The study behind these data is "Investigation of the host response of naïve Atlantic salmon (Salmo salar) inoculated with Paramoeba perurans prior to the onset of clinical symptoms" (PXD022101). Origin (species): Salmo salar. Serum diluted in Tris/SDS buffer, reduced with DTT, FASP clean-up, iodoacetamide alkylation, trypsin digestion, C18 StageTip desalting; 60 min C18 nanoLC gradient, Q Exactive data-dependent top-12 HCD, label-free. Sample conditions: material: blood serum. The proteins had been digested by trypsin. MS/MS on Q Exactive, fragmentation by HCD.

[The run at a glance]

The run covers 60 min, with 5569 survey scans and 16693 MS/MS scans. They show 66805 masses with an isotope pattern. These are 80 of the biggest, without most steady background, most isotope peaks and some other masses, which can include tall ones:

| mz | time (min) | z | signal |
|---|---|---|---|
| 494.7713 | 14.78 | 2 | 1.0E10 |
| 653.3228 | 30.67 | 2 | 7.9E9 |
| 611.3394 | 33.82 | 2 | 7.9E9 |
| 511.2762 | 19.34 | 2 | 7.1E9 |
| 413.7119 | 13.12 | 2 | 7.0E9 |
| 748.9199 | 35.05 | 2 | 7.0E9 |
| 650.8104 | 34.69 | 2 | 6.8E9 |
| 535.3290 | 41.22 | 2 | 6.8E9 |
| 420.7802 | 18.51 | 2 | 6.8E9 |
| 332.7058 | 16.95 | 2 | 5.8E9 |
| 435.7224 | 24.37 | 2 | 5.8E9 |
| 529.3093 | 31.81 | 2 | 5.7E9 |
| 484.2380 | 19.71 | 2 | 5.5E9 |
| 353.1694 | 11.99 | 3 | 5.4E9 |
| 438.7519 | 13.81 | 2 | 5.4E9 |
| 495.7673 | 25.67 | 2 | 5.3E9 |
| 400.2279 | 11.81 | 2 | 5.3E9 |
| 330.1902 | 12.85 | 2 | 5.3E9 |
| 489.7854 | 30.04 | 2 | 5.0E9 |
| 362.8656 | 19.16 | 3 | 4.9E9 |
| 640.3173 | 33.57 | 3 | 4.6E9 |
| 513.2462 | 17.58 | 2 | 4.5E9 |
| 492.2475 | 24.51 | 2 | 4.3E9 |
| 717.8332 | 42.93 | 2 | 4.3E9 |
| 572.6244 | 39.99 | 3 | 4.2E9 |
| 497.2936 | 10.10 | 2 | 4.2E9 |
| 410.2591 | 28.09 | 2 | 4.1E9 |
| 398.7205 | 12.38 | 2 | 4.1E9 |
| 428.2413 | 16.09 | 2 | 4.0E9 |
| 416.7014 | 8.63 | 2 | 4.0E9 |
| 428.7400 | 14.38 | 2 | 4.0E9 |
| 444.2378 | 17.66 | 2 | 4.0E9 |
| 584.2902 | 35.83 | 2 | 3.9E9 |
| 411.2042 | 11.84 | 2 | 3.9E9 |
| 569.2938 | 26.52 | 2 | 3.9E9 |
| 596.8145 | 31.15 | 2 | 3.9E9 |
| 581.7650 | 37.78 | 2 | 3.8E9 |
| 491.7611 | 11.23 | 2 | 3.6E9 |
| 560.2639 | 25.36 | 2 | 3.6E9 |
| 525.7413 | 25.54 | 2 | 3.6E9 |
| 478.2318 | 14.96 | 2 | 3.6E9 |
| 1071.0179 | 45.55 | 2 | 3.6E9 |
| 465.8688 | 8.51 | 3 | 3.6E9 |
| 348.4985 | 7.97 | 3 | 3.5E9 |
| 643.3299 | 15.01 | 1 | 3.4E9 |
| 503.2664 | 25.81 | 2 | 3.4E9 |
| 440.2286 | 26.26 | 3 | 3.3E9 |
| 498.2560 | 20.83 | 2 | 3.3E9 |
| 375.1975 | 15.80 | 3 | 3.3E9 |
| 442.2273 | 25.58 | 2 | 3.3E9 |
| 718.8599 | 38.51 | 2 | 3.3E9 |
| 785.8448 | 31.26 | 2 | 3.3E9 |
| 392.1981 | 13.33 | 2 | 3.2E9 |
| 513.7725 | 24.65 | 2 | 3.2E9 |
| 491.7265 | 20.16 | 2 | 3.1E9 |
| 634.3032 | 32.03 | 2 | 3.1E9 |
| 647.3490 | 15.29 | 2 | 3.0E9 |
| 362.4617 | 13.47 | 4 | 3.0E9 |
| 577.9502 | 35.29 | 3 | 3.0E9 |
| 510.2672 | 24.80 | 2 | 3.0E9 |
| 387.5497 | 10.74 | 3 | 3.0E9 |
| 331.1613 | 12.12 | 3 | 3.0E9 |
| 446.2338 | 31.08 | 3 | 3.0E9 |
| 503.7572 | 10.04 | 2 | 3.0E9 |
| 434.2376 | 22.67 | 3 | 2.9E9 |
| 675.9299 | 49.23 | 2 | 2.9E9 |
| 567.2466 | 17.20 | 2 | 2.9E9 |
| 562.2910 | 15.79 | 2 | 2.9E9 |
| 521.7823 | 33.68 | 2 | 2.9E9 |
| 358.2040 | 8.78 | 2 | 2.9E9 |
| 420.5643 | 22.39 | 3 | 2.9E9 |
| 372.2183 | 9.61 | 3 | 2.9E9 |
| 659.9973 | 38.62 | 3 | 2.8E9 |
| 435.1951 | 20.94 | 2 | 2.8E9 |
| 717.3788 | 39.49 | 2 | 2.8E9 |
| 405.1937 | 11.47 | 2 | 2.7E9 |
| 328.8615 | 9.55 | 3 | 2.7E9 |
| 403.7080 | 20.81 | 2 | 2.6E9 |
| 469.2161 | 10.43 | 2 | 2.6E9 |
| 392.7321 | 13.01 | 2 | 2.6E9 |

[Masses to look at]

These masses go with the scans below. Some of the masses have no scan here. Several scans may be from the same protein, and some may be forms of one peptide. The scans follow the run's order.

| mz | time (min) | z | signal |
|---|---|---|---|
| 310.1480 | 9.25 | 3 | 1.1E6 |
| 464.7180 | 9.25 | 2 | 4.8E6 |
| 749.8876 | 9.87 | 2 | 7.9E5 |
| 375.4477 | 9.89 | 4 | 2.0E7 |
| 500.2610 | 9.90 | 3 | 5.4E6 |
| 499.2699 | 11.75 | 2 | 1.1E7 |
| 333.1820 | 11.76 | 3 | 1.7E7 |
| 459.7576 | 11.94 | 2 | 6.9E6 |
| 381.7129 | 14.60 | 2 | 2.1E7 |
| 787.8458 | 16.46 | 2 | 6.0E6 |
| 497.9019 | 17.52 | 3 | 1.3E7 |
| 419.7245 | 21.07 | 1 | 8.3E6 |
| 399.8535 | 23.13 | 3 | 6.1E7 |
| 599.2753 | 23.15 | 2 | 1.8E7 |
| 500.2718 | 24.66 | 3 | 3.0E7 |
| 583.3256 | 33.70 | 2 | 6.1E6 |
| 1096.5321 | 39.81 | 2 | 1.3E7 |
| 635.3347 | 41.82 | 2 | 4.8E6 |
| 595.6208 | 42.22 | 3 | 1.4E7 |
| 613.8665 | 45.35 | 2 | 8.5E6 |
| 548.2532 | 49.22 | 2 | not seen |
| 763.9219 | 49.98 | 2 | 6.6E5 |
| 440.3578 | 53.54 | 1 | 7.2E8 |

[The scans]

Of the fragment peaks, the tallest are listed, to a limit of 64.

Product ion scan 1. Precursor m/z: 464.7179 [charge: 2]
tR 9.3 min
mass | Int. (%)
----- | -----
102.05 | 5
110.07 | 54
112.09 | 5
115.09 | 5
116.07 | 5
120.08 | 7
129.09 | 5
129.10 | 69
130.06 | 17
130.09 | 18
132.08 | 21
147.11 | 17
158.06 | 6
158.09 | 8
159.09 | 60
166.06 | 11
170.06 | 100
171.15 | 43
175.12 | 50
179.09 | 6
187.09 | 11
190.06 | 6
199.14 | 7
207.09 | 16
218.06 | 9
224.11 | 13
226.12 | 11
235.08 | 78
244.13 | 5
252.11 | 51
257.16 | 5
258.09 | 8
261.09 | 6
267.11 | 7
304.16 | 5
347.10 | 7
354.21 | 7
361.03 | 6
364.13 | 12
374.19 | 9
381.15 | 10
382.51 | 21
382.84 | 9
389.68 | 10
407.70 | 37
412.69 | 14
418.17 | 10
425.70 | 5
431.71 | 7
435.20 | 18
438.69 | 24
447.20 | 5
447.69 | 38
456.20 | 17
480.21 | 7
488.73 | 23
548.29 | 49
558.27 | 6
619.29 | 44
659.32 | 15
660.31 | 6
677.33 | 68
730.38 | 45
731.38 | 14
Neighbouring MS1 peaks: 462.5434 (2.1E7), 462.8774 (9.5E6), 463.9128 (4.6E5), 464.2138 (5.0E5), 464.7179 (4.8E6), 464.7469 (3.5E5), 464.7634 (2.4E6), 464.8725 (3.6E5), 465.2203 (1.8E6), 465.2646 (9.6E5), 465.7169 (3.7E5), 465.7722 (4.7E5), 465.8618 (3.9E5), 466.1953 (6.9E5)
Marked peaks: 102.05 (immonium E), 110.07 (immonium H), 112.09 (immonium R-NH3), 158.09 (y1-NH3+), 175.12 (y1+), 224.11 (a2+), 235.08 (b2-NH3+), 252.11 (b2+), 304.16 (y2+), 364.13 (b3-NH3+), 381.15 (b3+), 407.70 (y6++), 418.17 (y3-NH3+), 435.20 (y3+), 456.20 (precursor-NH3++), 548.29 (y4+), 659.32 (y5-H2O+), 677.33 (y5+)
Top candidate: NHEIMER
Estimated confidence: 99%

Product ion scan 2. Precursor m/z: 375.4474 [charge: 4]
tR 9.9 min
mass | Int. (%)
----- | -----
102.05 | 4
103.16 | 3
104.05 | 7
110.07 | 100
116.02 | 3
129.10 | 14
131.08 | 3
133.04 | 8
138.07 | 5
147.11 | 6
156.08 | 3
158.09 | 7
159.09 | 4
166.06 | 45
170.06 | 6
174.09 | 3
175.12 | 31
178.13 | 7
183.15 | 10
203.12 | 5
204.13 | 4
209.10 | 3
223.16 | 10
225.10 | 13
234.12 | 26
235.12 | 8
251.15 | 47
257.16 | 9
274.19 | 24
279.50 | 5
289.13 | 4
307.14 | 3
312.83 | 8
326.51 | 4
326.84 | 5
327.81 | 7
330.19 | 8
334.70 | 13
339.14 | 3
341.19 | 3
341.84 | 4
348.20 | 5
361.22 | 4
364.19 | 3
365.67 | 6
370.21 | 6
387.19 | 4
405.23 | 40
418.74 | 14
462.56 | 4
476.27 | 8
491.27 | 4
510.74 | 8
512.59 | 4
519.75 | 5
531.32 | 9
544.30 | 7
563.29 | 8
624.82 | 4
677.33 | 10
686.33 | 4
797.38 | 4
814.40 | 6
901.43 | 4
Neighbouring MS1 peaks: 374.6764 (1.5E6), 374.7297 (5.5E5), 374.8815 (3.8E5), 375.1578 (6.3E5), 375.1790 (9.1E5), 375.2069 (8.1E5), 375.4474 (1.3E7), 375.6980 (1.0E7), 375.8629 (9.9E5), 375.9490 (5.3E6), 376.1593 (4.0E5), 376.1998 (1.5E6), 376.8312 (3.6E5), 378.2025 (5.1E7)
Marked peaks: 104.05 (immonium M), 110.07 (immonium H), 158.09 (y1-NH3+), 175.12 (y1+), 203.12 (y3++), 223.16 (a2+), 225.10 (int. HS), 235.12 (int. HP), 251.15 (b2+), 257.16 (y2-NH3+), 274.19 (y2+), 312.83 (b8+++), 330.19 (b3-H2O+), 339.14 (int. SHN), 341.84 (b9+++), 348.20 (b3+), 405.23 (y3+), 462.56 (y12+++), 476.27 (y4+), 510.74 (y9-H2O++), 519.75 (y9++), 563.29 (y5+), 624.82 (y11++), 677.33 (y6+), 686.33 (int. PLHSHN), 797.38 (y7-NH3+), 814.40 (y7+), 901.43 (y8+)
Top candidate: IHPLHSHNSAMVR
Estimated confidence: 99%

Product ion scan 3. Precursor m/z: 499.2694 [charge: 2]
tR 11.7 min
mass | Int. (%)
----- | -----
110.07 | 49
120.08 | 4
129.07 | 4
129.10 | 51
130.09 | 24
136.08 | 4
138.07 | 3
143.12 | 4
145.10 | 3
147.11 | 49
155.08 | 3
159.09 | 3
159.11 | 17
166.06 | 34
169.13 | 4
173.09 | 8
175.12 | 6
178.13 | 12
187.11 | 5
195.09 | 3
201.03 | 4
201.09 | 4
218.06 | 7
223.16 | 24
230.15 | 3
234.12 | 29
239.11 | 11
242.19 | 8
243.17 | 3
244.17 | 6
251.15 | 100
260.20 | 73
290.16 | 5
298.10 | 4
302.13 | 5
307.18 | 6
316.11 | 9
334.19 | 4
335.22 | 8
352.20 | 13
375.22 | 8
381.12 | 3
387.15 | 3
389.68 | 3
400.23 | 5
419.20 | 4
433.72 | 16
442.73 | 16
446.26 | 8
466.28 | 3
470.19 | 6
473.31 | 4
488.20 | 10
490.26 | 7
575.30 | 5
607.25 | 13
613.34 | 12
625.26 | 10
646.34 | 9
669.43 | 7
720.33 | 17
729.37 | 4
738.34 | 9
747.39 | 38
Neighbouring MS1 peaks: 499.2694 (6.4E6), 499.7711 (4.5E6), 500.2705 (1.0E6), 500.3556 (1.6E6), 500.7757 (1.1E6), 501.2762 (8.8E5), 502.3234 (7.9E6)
Marked peaks: 110.07 (immonium H), 129.10 (y1-H2O+), 130.09 (y1-NH3+), 145.10 (int. TA-CO), 147.11 (y1+), 155.08 (int. TA-H2O), 173.09 (int. TA), 201.09 (int. AE), 223.16 (a2+), 239.11 (int. HT), 242.19 (y2-H2O+), 243.17 (y2-NH3+), 251.15 (b2+), 260.20 (y2+), 298.10 (int. EAD-H2O), 302.13 (int. TAE), 316.11 (int. EAD), 334.19 (b3-H2O+), 352.20 (b3+), 375.22 (y3+), 387.15 (int. AEAD), 433.72 (y8-H2O++), 442.73 (y8++), 446.26 (y4+), 490.26 (precursor-H2O++), 575.30 (y5+), 646.34 (y6+), 720.33 (b7-H2O+), 729.37 (y7-H2O+), 738.34 (b7+), 747.39 (y7+)
Top candidate: LHTAEADLK
Estimated confidence: 99%

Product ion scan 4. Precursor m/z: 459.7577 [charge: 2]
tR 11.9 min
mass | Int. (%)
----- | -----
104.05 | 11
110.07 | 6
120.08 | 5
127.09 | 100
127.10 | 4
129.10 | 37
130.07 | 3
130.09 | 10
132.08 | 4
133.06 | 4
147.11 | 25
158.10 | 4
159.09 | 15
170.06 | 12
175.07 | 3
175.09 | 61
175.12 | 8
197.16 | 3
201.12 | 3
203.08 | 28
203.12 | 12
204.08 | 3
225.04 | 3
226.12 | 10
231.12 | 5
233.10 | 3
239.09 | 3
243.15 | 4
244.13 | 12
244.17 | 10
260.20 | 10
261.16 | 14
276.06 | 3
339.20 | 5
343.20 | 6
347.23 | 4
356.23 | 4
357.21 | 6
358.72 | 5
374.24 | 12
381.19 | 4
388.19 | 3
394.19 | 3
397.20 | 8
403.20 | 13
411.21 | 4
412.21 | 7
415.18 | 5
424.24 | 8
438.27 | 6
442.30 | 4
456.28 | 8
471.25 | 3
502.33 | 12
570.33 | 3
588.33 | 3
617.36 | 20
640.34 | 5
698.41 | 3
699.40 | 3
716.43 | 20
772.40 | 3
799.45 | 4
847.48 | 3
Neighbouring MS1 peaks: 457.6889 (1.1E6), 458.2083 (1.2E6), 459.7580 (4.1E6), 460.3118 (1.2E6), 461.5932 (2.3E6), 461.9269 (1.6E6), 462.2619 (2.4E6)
Marked peaks: 104.05 (immonium M), 129.10 (y1-H2O+), 130.09 (y1-NH3+), 147.11 (y1+), 175.09 (a2+), 203.08 (b2+), 203.12 (int. MV-CO), 231.12 (int. MV), 243.15 (y2-H2O+), 244.13 (y2-NH3+), 261.16 (y2+), 343.20 (int. VDK), 356.23 (y3-H2O+), 357.21 (y3-NH3+), 358.72 (y6++), 374.24 (y3+), 424.24 (y7++), 456.28 (int. VDKL), 471.25 (int. DKLN), 502.33 (y4+), 617.36 (y5+), 698.41 (y6-H2O+), 699.40 (y6-NH3+), 716.43 (y6+), 772.40 (b7+), 847.48 (y7+)
Top candidate: AMVDKLNK
Estimated confidence: 99%

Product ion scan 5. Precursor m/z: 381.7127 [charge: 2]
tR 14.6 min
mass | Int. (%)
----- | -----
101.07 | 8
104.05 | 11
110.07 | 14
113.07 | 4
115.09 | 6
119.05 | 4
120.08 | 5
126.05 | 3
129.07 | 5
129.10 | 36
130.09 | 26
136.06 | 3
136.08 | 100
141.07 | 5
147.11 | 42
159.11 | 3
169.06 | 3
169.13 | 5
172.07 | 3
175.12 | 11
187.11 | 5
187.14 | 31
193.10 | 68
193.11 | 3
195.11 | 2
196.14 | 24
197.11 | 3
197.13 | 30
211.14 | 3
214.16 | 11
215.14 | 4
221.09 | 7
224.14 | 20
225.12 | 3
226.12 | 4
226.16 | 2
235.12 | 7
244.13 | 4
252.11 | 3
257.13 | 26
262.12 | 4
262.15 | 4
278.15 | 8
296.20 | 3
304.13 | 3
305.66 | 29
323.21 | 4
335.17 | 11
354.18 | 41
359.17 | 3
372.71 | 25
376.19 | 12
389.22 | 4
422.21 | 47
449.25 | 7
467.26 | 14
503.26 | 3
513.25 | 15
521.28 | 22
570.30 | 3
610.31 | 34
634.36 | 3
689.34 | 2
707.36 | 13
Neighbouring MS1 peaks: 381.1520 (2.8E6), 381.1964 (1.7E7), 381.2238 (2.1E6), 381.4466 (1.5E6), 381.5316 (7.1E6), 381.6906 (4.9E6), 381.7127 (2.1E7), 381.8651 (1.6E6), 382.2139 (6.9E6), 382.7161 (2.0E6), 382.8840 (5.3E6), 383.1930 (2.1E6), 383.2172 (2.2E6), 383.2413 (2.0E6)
Marked peaks: 101.07 (a1+), 104.05 (immonium M), 129.10 (y1-H2O+), 130.09 (y1-NH3+), 147.11 (y1+), 214.16 (a2+), 224.14 (b2-H2O+), 225.12 (b2-NH3+), 226.12 (int. VSG-H2O), 244.13 (int. VSG), 278.15 (y2+), 323.21 (b3-H2O+), 335.17 (y3+), 372.71 (precursor-H2O++), 422.21 (y4+), 467.26 (b5-H2O+), 503.26 (y5-H2O+), 521.28 (y5+), 634.36 (y6+)
Top candidate: QLVSGMK
Estimated confidence: 99%
Probable co-eluting peptide: GYTLPPHNSR, charge 3, m/z 381.20; its peaks: 175.12 (y1+), 221.09 (b2+), 262.15 (y2+), 376.19 (y3+), 513.25 (y4+), 610.31 (y5+), 707.36 (y6+)

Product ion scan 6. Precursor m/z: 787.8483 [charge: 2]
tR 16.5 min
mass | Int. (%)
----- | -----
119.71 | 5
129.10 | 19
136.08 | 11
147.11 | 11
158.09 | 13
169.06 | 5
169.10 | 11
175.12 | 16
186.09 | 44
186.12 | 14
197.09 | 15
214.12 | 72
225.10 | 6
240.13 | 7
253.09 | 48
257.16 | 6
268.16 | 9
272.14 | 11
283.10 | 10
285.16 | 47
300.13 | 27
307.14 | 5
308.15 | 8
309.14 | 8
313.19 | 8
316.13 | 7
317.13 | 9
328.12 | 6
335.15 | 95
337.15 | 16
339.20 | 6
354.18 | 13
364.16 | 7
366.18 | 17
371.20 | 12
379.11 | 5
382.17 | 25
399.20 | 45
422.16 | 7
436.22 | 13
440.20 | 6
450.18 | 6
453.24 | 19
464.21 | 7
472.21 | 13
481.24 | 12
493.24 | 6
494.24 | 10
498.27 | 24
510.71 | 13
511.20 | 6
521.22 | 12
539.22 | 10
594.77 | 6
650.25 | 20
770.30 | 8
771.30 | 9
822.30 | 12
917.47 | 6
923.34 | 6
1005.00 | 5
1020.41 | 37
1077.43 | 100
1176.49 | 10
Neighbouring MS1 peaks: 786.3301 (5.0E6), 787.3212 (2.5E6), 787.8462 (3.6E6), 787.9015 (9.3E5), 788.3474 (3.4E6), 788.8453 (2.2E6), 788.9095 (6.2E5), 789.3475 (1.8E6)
Marked peaks: 158.09 (y1-NH3+), 175.12 (y1+), 186.09 (int. NA), 186.12 (a2+), 197.09 (b2-NH3+), 214.12 (b2+), 257.16 (a3+), 285.16 (b3+), 300.13 (int. NAN), 335.15 (y2+), 371.20 (a4+), 382.17 (b4-NH3+), 399.20 (b4+), 450.18 (y3+), 481.24 (b5-NH3+), 498.27 (b5+), 510.71 (y9++), 539.22 (y10++), 650.25 (y5+), 822.30 (y7+), 1020.41 (y9+), 1077.43 (y10+), 1176.49 (y11+)
Top candidate: VNANVGPTGDEADC[Carbamidomethyl]R
Estimated confidence: 99%

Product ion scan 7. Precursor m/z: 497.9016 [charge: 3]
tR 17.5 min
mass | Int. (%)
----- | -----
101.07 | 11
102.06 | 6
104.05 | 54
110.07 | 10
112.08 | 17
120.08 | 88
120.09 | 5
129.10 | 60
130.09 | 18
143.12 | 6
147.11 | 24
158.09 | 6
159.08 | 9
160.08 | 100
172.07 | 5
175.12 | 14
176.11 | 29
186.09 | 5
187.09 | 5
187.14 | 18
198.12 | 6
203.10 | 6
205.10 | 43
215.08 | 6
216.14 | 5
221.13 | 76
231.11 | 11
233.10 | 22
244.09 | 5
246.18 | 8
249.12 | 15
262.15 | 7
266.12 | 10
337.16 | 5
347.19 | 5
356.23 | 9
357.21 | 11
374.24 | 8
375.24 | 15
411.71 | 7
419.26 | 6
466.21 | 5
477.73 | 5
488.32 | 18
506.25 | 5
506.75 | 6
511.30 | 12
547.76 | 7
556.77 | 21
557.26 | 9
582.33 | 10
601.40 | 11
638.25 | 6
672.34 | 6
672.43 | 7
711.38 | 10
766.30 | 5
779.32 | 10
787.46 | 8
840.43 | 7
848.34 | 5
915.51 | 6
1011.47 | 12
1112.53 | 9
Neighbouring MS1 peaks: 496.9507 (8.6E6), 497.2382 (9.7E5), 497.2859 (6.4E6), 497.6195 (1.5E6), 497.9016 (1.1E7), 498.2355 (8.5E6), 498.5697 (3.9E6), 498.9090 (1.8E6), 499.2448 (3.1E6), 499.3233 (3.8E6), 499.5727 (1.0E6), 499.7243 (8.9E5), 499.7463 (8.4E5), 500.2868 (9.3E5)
Marked peaks: 101.07 (immonium Q), 102.06 (immonium E), 104.05 (immonium M), 110.07 (immonium H), 120.08 (immonium F), 129.10 (y1-H2O+), 130.09 (y1-NH3+), 147.11 (y1+), 159.08 (int. TG), 172.07 (int. GN), 205.10 (a2+), 215.08 (b2-H2O+), 221.13 (int. TF-CO), 231.11 (int. TF-H2O), 233.10 (b2+), 244.09 (int. NE), 246.18 (y2+), 249.12 (int. TF), 266.12 (int. HQ), 337.16 (int. AHQ), 347.19 (y6-H2O++), 356.23 (y3-H2O+), 357.21 (y3-NH3+), 374.24 (y3+), 411.71 (y7-H2O++), 477.73 (y8++), 506.25 (y9++), 506.75 (y9++ isotope), 511.30 (y4+), 547.76 (y10-H2O++), 556.77 (y10++), 582.33 (y5+), 711.38 (y6+), 840.43 (y7+), 1112.53 (y10+)
Top candidate: MTFTGNEEAHQVK
Estimated confidence: 99%
Probable co-eluting peptide: KTESKQDALLLSR, charge 3, m/z 496.95; its peaks: 175.12 (y1+), 262.15 (y2+), 375.24 (y3+), 488.32 (y4+), 601.40 (y5+), 787.46 (y7+)

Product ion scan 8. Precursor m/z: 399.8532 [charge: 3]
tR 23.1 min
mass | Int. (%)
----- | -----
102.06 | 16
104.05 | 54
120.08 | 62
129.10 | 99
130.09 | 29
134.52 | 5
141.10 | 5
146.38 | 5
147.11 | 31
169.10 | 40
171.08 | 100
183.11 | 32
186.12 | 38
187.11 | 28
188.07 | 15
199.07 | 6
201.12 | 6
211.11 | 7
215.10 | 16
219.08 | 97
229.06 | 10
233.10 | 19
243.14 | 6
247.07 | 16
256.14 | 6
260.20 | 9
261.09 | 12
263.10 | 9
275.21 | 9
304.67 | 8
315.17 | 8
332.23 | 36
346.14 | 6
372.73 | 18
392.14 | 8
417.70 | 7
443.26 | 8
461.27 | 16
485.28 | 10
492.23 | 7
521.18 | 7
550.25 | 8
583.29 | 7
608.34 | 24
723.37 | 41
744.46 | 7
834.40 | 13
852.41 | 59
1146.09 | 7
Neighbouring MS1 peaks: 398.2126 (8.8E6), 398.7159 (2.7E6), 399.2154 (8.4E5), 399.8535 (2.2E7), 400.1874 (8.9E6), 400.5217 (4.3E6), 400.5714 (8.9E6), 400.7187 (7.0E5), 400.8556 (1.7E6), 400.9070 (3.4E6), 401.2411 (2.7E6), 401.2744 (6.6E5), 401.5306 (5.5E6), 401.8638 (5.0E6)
Marked peaks: 102.06 (immonium E), 104.05 (immonium M), 120.08 (immonium F), 129.10 (y1-H2O+), 130.09 (y1-NH3+), 147.11 (y1+), 186.12 (int. GK), 187.11 (a2+), 215.10 (b2+), 219.08 (int. DM-CO), 233.10 (int. ME-CO), 247.07 (int. DM), 261.09 (int. ME), 263.10 (int. DF), 275.21 (y2+), 304.67 (y5++), 315.17 (int. EGK), 332.23 (y3+), 346.14 (b3+), 392.14 (int. EDF), 417.70 (y7-H2O++), 443.26 (y4-H2O+), 461.27 (y4+), 492.23 (y8++), 521.18 (int. EDFE), 608.34 (y5+), 723.37 (y6+), 834.40 (y7-H2O+), 852.41 (y7+)
Top candidate: VDMEDFEGKK
Estimated confidence: 99%

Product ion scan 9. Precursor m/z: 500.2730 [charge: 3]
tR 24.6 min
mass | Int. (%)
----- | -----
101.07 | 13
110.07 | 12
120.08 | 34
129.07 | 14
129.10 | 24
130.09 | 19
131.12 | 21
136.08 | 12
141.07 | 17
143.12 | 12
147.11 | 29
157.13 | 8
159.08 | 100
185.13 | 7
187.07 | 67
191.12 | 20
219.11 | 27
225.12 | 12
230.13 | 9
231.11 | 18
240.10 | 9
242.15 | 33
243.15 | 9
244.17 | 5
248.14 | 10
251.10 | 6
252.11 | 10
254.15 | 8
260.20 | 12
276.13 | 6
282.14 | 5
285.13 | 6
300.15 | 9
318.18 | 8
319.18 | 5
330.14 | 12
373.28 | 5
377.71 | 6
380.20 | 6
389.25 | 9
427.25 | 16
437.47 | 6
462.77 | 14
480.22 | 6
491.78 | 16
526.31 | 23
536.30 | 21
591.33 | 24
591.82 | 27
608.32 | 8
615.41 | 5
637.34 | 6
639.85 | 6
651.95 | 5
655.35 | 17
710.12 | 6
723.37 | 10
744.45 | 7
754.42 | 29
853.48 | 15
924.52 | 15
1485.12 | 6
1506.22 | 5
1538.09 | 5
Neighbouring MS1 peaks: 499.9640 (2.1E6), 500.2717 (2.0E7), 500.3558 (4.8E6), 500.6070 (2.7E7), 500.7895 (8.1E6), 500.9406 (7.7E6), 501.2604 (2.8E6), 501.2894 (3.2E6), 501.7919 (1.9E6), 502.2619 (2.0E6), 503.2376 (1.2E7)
Marked peaks: 101.07 (immonium Q), 110.07 (immonium H), 120.08 (immonium F), 129.10 (y1-H2O+), 130.09 (y1-NH3+), 147.11 (y1+), 157.13 (int. AL-CO), 159.08 (a2+), 185.13 (int. AL), 187.07 (b2+), 191.12 (int. FA-CO), 219.11 (int. FA), 242.15 (int. LQ), 248.14 (int. QF-CO), 252.11 (int. HN), 276.13 (int. QF), 282.14 (b3-H2O+), 300.15 (b3+), 318.18 (int. FAV), 319.18 (y5-H2O++), 377.71 (y6++), 380.20 (int. HNK), 389.25 (y3+), 427.25 (y7++), 462.77 (y8++), 526.31 (y4+), 536.30 (y9++), 591.33 (y10-H2O++), 591.82 (y10-NH3++), 637.34 (y5-H2O+), 655.35 (y5+), 754.42 (y6+), 853.48 (y7+), 924.52 (y8+)
Top candidate: DALQFAVVEHNKK
Estimated confidence: 99%

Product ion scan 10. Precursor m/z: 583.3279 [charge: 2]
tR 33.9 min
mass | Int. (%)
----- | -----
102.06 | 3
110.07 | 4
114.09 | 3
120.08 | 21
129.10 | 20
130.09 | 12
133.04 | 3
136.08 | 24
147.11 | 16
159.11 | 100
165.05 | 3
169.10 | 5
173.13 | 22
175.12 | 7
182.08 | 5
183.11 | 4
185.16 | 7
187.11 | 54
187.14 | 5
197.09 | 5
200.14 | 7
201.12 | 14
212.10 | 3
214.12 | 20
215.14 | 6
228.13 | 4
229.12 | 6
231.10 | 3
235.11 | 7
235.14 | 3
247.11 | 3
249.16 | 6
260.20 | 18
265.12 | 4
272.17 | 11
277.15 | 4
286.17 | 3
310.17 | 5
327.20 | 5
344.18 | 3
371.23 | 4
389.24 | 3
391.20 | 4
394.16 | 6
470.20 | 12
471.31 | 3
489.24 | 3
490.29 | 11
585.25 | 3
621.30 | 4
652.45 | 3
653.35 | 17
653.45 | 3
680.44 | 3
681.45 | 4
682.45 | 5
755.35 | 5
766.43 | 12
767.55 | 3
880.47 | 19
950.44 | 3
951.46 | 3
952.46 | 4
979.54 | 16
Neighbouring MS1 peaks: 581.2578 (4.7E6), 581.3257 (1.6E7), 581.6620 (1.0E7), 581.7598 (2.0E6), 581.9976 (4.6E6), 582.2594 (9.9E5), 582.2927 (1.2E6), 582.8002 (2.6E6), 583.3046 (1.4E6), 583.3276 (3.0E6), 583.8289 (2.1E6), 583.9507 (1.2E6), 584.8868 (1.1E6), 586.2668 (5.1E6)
Marked peaks: 102.06 (immonium E), 129.10 (y1-H2O+), 130.09 (y1-NH3+), 136.08 (immonium Y), 147.11 (y1+), 159.11 (a2+), 169.10 (b2-H2O+), 187.11 (b2+), 200.14 (int. NI-CO), 214.12 (int. VN), 228.13 (int. NI), 231.10 (int. TE), 247.11 (int. YT-H2O), 249.16 (int. IY-CO), 260.20 (y2+), 265.12 (int. YT), 277.15 (int. IY), 286.17 (b3+), 327.20 (int. VNI), 371.23 (y3-H2O+), 389.24 (y3+), 391.20 (int. NIY), 394.16 (int. YTE), 490.29 (y4+), 653.35 (y5+), 766.43 (y6+), 880.47 (y7+), 979.54 (y8+)
Top candidate: SVVNIYTELK
Estimated confidence: 99%

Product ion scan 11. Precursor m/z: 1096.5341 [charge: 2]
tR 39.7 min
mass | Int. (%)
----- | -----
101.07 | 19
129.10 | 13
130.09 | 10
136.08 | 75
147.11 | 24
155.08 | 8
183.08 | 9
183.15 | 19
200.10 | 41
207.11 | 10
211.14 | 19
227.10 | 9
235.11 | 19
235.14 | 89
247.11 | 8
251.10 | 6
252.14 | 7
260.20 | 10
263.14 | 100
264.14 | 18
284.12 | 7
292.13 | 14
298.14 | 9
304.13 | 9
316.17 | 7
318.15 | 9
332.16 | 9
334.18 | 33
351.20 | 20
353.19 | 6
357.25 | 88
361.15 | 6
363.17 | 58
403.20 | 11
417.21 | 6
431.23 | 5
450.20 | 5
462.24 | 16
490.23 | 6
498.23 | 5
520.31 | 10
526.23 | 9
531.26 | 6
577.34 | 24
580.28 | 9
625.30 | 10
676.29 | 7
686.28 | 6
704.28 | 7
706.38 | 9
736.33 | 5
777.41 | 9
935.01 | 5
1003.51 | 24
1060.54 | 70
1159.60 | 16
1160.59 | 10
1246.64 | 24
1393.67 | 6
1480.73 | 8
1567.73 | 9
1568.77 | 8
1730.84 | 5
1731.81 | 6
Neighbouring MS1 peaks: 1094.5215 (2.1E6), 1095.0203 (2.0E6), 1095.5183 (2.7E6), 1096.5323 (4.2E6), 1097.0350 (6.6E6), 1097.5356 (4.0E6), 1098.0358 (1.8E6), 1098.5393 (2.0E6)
Marked peaks: 101.07 (immonium Q), 129.10 (y1-H2O+), 130.09 (y1-NH3+), 136.08 (immonium Y), 147.11 (y1+), 155.08 (int. GP), 183.15 (int. PL-CO), 200.10 (int. AQ), 207.11 (int. YA-CO), 211.14 (int. PL), 227.10 (int. PE), 235.11 (int. YA), 235.14 (a2+), 251.10 (int. YS), 260.20 (y2+), 263.14 (b2+), 284.12 (int. GPE), 292.13 (int. QY), 298.14 (int. PEA), 316.17 (b3-H2O+), 318.15 (int. GYP), 334.18 (b3+), 357.25 (y3+), 363.17 (int. YAQ), 431.23 (int. GYPL), 450.20 (int. AQYS), 462.24 (b4+), 520.31 (y4+), 526.23 (int. YAQY), 577.34 (y5+), 625.30 (b5+), 706.38 (y6+), 777.41 (y7+), 1003.51 (y9+), 1060.54 (y10+), 1159.60 (y11+), 1246.64 (y12+), 1480.73 (y14+), 1730.84 (y16+)
Top candidate: VYAQYSSFSVGPEAEGYPLK
Estimated confidence: 99%

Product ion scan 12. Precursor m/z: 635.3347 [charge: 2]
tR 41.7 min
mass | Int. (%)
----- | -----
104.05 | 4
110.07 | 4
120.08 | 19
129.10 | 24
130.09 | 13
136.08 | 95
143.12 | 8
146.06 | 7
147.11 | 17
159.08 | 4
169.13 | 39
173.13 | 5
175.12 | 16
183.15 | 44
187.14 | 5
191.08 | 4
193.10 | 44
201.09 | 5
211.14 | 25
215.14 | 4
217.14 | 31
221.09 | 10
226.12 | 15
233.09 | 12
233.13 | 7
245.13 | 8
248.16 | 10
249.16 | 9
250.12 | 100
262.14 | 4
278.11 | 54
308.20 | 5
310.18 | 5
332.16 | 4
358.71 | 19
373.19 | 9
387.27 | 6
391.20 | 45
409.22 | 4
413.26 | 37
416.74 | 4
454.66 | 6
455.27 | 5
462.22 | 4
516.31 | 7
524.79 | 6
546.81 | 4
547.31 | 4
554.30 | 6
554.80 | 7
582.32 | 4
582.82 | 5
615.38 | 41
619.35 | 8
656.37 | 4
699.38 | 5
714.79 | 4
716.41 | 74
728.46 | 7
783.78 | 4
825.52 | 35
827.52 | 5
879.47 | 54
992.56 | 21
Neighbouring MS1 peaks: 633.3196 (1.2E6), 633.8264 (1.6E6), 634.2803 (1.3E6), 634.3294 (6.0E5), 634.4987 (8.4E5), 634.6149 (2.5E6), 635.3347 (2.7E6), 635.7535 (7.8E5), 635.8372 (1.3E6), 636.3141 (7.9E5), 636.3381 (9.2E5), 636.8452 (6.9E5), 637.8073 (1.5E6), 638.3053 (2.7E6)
Marked peaks: 120.08 (immonium F), 136.08 (immonium Y), 175.12 (y1+), 183.15 (int. PI-CO), 211.14 (int. PI), 250.12 (a2+), 278.11 (b2+), 308.20 (int. PPI), 310.18 (y5++), 358.71 (y6++), 373.19 (b3-H2O+), 391.20 (b3+), 409.22 (y3+), 455.27 (int. PPIF), 619.35 (y5+), 699.38 (y6-NH3+), 716.41 (y6+), 879.47 (y7+), 992.56 (y8+)
Top candidate: NYIYPPIFSR
Estimated confidence: 99%

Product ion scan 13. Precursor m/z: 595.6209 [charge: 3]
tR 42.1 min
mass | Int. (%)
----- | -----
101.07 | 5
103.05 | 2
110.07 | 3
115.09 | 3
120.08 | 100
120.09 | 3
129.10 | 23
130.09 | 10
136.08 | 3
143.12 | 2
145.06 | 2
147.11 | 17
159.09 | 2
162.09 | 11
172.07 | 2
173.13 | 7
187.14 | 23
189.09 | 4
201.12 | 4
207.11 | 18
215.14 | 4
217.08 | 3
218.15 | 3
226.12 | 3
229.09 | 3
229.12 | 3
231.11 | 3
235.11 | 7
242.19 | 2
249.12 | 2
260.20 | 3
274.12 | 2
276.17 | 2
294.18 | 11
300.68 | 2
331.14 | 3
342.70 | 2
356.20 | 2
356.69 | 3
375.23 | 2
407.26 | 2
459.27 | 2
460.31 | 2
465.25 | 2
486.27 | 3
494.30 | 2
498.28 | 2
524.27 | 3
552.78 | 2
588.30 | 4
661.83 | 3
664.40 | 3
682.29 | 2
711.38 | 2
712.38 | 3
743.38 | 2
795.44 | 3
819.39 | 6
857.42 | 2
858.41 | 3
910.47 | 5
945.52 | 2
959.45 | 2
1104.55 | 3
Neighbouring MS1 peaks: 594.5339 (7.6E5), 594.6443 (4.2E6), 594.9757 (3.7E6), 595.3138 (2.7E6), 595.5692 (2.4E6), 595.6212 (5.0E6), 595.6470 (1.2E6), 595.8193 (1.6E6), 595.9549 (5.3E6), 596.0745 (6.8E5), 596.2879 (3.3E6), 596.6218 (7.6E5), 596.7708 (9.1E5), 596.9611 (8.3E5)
Marked peaks: 110.07 (immonium H), 120.08 (immonium F), 129.10 (y1-H2O+), 130.09 (y1-NH3+), 145.06 (int. SG), 147.11 (y1+), 172.07 (int. GN), 173.13 (int. LS-CO), 201.12 (int. LS), 207.11 (a2+), 229.09 (int. GNG), 235.11 (b2+), 274.12 (b3-H2O+), 276.17 (y2-H2O+), 294.18 (y2+), 407.26 (y3+), 494.30 (y4+), 524.27 (y9++), 552.78 (y10++), 588.30 (y11++), 661.83 (y12++), 664.40 (y6+), 795.44 (y7+), 819.39 (y16++), 910.47 (y8+), 1104.55 (y10+)
Top candidate: FSGNGFAGHDMGLSIFK
Estimated confidence: 99%

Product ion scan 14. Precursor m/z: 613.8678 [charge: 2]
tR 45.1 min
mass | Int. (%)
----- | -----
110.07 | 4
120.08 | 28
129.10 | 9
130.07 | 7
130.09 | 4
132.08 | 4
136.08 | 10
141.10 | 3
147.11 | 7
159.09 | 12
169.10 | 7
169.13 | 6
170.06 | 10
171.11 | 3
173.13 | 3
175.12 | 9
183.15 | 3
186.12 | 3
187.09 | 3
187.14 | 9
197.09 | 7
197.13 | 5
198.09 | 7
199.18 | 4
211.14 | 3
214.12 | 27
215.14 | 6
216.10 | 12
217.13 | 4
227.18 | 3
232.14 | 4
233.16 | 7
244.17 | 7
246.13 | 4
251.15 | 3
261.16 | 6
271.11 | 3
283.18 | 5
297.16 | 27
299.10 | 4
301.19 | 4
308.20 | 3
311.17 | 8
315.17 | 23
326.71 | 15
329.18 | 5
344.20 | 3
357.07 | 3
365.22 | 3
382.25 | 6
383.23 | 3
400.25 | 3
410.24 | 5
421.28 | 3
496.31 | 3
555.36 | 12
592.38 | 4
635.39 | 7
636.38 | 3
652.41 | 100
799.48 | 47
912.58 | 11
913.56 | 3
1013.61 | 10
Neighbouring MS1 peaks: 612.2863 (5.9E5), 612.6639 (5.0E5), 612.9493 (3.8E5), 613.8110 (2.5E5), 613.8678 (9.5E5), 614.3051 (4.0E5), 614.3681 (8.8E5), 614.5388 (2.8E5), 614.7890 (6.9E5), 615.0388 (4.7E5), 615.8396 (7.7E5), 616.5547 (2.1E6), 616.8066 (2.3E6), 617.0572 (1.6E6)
Marked peaks: 120.08 (immonium F), 171.11 (int. IG), 175.12 (y1+), 183.15 (int. PL-CO), 186.12 (a2+), 187.14 (int. TL-CO), 197.09 (b2-NH3+), 197.13 (int. TL-H2O), 198.09 (int. NT-H2O), 199.18 (int. LI-CO), 211.14 (int. PL), 214.12 (b2+), 215.14 (int. TL), 216.10 (int. NT), 227.18 (int. LI), 232.14 (y2+), 233.16 (int. LF-CO), 261.16 (int. LF), 297.16 (b3-H2O+), 308.20 (int. PPL), 311.17 (int. NTL-H2O), 315.17 (b3+), 326.71 (y6++), 329.18 (int. NTL), 410.24 (b4-H2O+), 421.28 (int. PPLI), 555.36 (y5+), 635.39 (y6-NH3+), 652.41 (y6+), 799.48 (y7+), 1013.61 (y9+)
Top candidate: VNTLFPPLIGR
Estimated confidence: 99%

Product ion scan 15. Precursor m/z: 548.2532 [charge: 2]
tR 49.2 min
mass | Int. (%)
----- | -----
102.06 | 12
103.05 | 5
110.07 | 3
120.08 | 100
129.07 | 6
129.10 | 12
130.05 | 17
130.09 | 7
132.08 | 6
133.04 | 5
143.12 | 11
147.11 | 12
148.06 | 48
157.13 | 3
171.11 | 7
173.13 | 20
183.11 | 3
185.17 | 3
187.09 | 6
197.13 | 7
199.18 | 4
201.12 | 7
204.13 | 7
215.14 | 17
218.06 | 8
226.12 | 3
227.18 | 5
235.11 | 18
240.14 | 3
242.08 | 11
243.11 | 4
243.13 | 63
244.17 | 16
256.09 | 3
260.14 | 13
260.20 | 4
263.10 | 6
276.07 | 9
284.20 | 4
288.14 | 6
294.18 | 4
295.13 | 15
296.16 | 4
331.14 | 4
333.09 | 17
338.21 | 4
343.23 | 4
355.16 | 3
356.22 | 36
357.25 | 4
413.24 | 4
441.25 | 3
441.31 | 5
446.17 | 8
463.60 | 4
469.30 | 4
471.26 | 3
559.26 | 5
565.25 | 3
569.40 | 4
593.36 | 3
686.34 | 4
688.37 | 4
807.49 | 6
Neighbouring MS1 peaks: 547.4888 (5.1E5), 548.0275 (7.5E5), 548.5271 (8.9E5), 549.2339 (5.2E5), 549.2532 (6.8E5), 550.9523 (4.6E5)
Marked peaks: 102.06 (immonium E), 120.08 (immonium F), 130.05 (y1-H2O+), 133.04 (immonium C(cam)), 143.12 (int. LG-CO), 148.06 (y1+), 171.11 (int. LG), 199.18 (int. LL-CO), 215.14 (a2+), 218.06 (int. GC[Carbamidomethyl]), 227.18 (int. LL), 235.11 (int. DF-CO), 243.13 (b2+), 263.10 (int. DF), 276.07 (int. C[Carbamidomethyl]D), 284.20 (int. LLG), 295.13 (y2+), 331.14 (int. LGC[Carbamidomethyl]), 333.09 (int. GC[Carbamidomethyl]D), 338.21 (b3-H2O+), 356.22 (b3+), 413.24 (int. ELLG), 441.31 (a4+), 446.17 (int. LGC[Carbamidomethyl]D), 469.30 (b4+)
Top candidate: IELLGC[Carbamidomethyl]DFE
Estimated confidence: 99%

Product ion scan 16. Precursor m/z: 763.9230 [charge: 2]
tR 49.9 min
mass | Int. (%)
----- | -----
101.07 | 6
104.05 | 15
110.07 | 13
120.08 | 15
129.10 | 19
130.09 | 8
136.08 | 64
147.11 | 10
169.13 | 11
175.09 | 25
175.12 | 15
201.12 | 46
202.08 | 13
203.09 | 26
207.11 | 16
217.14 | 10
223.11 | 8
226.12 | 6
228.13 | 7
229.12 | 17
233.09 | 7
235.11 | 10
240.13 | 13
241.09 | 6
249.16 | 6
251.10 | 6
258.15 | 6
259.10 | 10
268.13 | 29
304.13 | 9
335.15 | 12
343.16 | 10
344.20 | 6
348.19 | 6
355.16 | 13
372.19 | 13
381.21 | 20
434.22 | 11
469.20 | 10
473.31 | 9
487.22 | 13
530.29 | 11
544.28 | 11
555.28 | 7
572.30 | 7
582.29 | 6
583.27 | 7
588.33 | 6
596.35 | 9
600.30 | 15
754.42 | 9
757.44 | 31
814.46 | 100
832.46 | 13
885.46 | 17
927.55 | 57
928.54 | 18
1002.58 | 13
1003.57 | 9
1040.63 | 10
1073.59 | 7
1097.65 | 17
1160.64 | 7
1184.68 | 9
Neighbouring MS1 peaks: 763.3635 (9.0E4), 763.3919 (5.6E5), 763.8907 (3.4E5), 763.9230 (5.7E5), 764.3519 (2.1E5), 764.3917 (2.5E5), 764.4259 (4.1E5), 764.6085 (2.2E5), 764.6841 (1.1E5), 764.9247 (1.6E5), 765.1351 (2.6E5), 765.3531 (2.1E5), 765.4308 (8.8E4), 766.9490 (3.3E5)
Marked peaks: 175.12 (y1+), 201.12 (a2+), 229.12 (b2+), 240.13 (int. SGL-H2O), 241.09 (int. NSG-H2O), 258.15 (int. SGL), 259.10 (int. NSG), 335.15 (y2+), 343.16 (b3+), 372.19 (int. INSG), 434.22 (y3+), 469.20 (b5-H2O+), 487.22 (b5+), 572.30 (a6+), 582.29 (b6-H2O+), 583.27 (b6-NH3+), 600.30 (b6+), 757.44 (y6+), 814.46 (y7+), 927.55 (y8+), 1040.63 (y9+), 1097.65 (y10+), 1184.68 (y11+)
Top candidate: DINSGLIGPLLVC[Carbamidomethyl]R
Estimated confidence: 99%

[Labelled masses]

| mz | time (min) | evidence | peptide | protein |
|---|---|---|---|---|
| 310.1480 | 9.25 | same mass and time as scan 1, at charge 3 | NHEIMER | ferroxidase (A0A1S3NXF1) |
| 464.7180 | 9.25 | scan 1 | NHEIMER | ferroxidase (A0A1S3NXF1) |
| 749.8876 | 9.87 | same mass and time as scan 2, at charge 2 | IHPLHSHNSAMVR | ferroxidase (A0A1S3NXF1) |
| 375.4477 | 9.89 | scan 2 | IHPLHSHNSAMVR | ferroxidase (A0A1S3NXF1) |
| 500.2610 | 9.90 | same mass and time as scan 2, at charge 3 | IHPLHSHNSAMVR | ferroxidase (A0A1S3NXF1) |
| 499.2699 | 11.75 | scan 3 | LHTAEADLK | Complement C1q-like protein 2 (A0A1S3SEM2) |
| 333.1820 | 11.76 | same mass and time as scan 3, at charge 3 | LHTAEADLK | Complement C1q-like protein 2 (A0A1S3SEM2) |
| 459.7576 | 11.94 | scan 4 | AMVDKLNK | Complement C1q-like protein 2 (A0A1S3SEM2) |
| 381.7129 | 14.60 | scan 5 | QLVSGMK | a variant or close relative of CYT |
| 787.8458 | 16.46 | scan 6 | VNANVGPTGDEADC[Carbamidomethyl]R | ferroxidase (A0A1S3NXF1) |
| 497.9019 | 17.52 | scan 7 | MTFTGNEEAHQVK | ferroxidase (A0A1S3NXF1) |
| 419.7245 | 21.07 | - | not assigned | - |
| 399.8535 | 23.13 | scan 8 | VDMEDFEGKK | Microfibril-associated glycoprotein 4 isoform X2 (A0A1S3QFM1) |
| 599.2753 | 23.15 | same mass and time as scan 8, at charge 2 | VDMEDFEGKK | Microfibril-associated glycoprotein 4 isoform X2 (A0A1S3QFM1) |
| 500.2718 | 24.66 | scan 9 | DALQFAVVEHNKK | CYT |
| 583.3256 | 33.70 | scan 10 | SVVNIYTELK | Complement C1q-like protein 2 (A0A1S3SEM2) |
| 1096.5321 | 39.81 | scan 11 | VYAQYSSFSVGPEAEGYPLK | Microfibril-associated glycoprotein 4 isoform X2 (A0A1S3QFM1) |
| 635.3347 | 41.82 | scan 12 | NYIYPPIFSR | ferroxidase (A0A1S3NXF1) |
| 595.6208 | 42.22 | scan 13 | FSGNGFAGHDMGLSIFK | Complement C1q-like protein 2 (A0A1S3SEM2) |
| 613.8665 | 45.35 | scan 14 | VNTLFPPLIGR | ferroxidase (A0A1S3NXF1) |
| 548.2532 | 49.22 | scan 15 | IELLGC[Carbamidomethyl]DFE | ferroxidase (A0A1S3NXF1) |
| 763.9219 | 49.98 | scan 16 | DINSGLIGPLLVC[Carbamidomethyl]R | ferroxidase (A0A1S3NXF1) |
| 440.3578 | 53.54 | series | likely an ethoxylated polymer, in a series with steps of C2H4O | - |

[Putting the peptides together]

- Scans 1, 2, 6, 7, 12, 14, 15 and 16: 8 peptides of ferroxidase (f5, A0A1S3NXF1). These scans cover residues 1535-1549, 1562-1575, 1607-1613, 1836-1859, 1863-1875, 2010-2019 and 2036-2044 of its 2044 residues.
- Scans 3, 4, 10 and 13: 4 peptides of Complement C1q-like protein 2 (LOC106609001, A0A1S3SEM2). These scans cover residues 27-36, 49-57, 61-68 and 131-147 of its 211 residues.
- Scans 5 and 9: 2 peptides of Cystatin (CYT, B5XEA7) or of its close relatives.
- Scans 8 and 11: 2 peptides of Microfibril-associated glycoprotein 4 isoform X2 (LOC106591551, A0A1S3QFM1). These scans cover residues 116-145 of its 237 residues.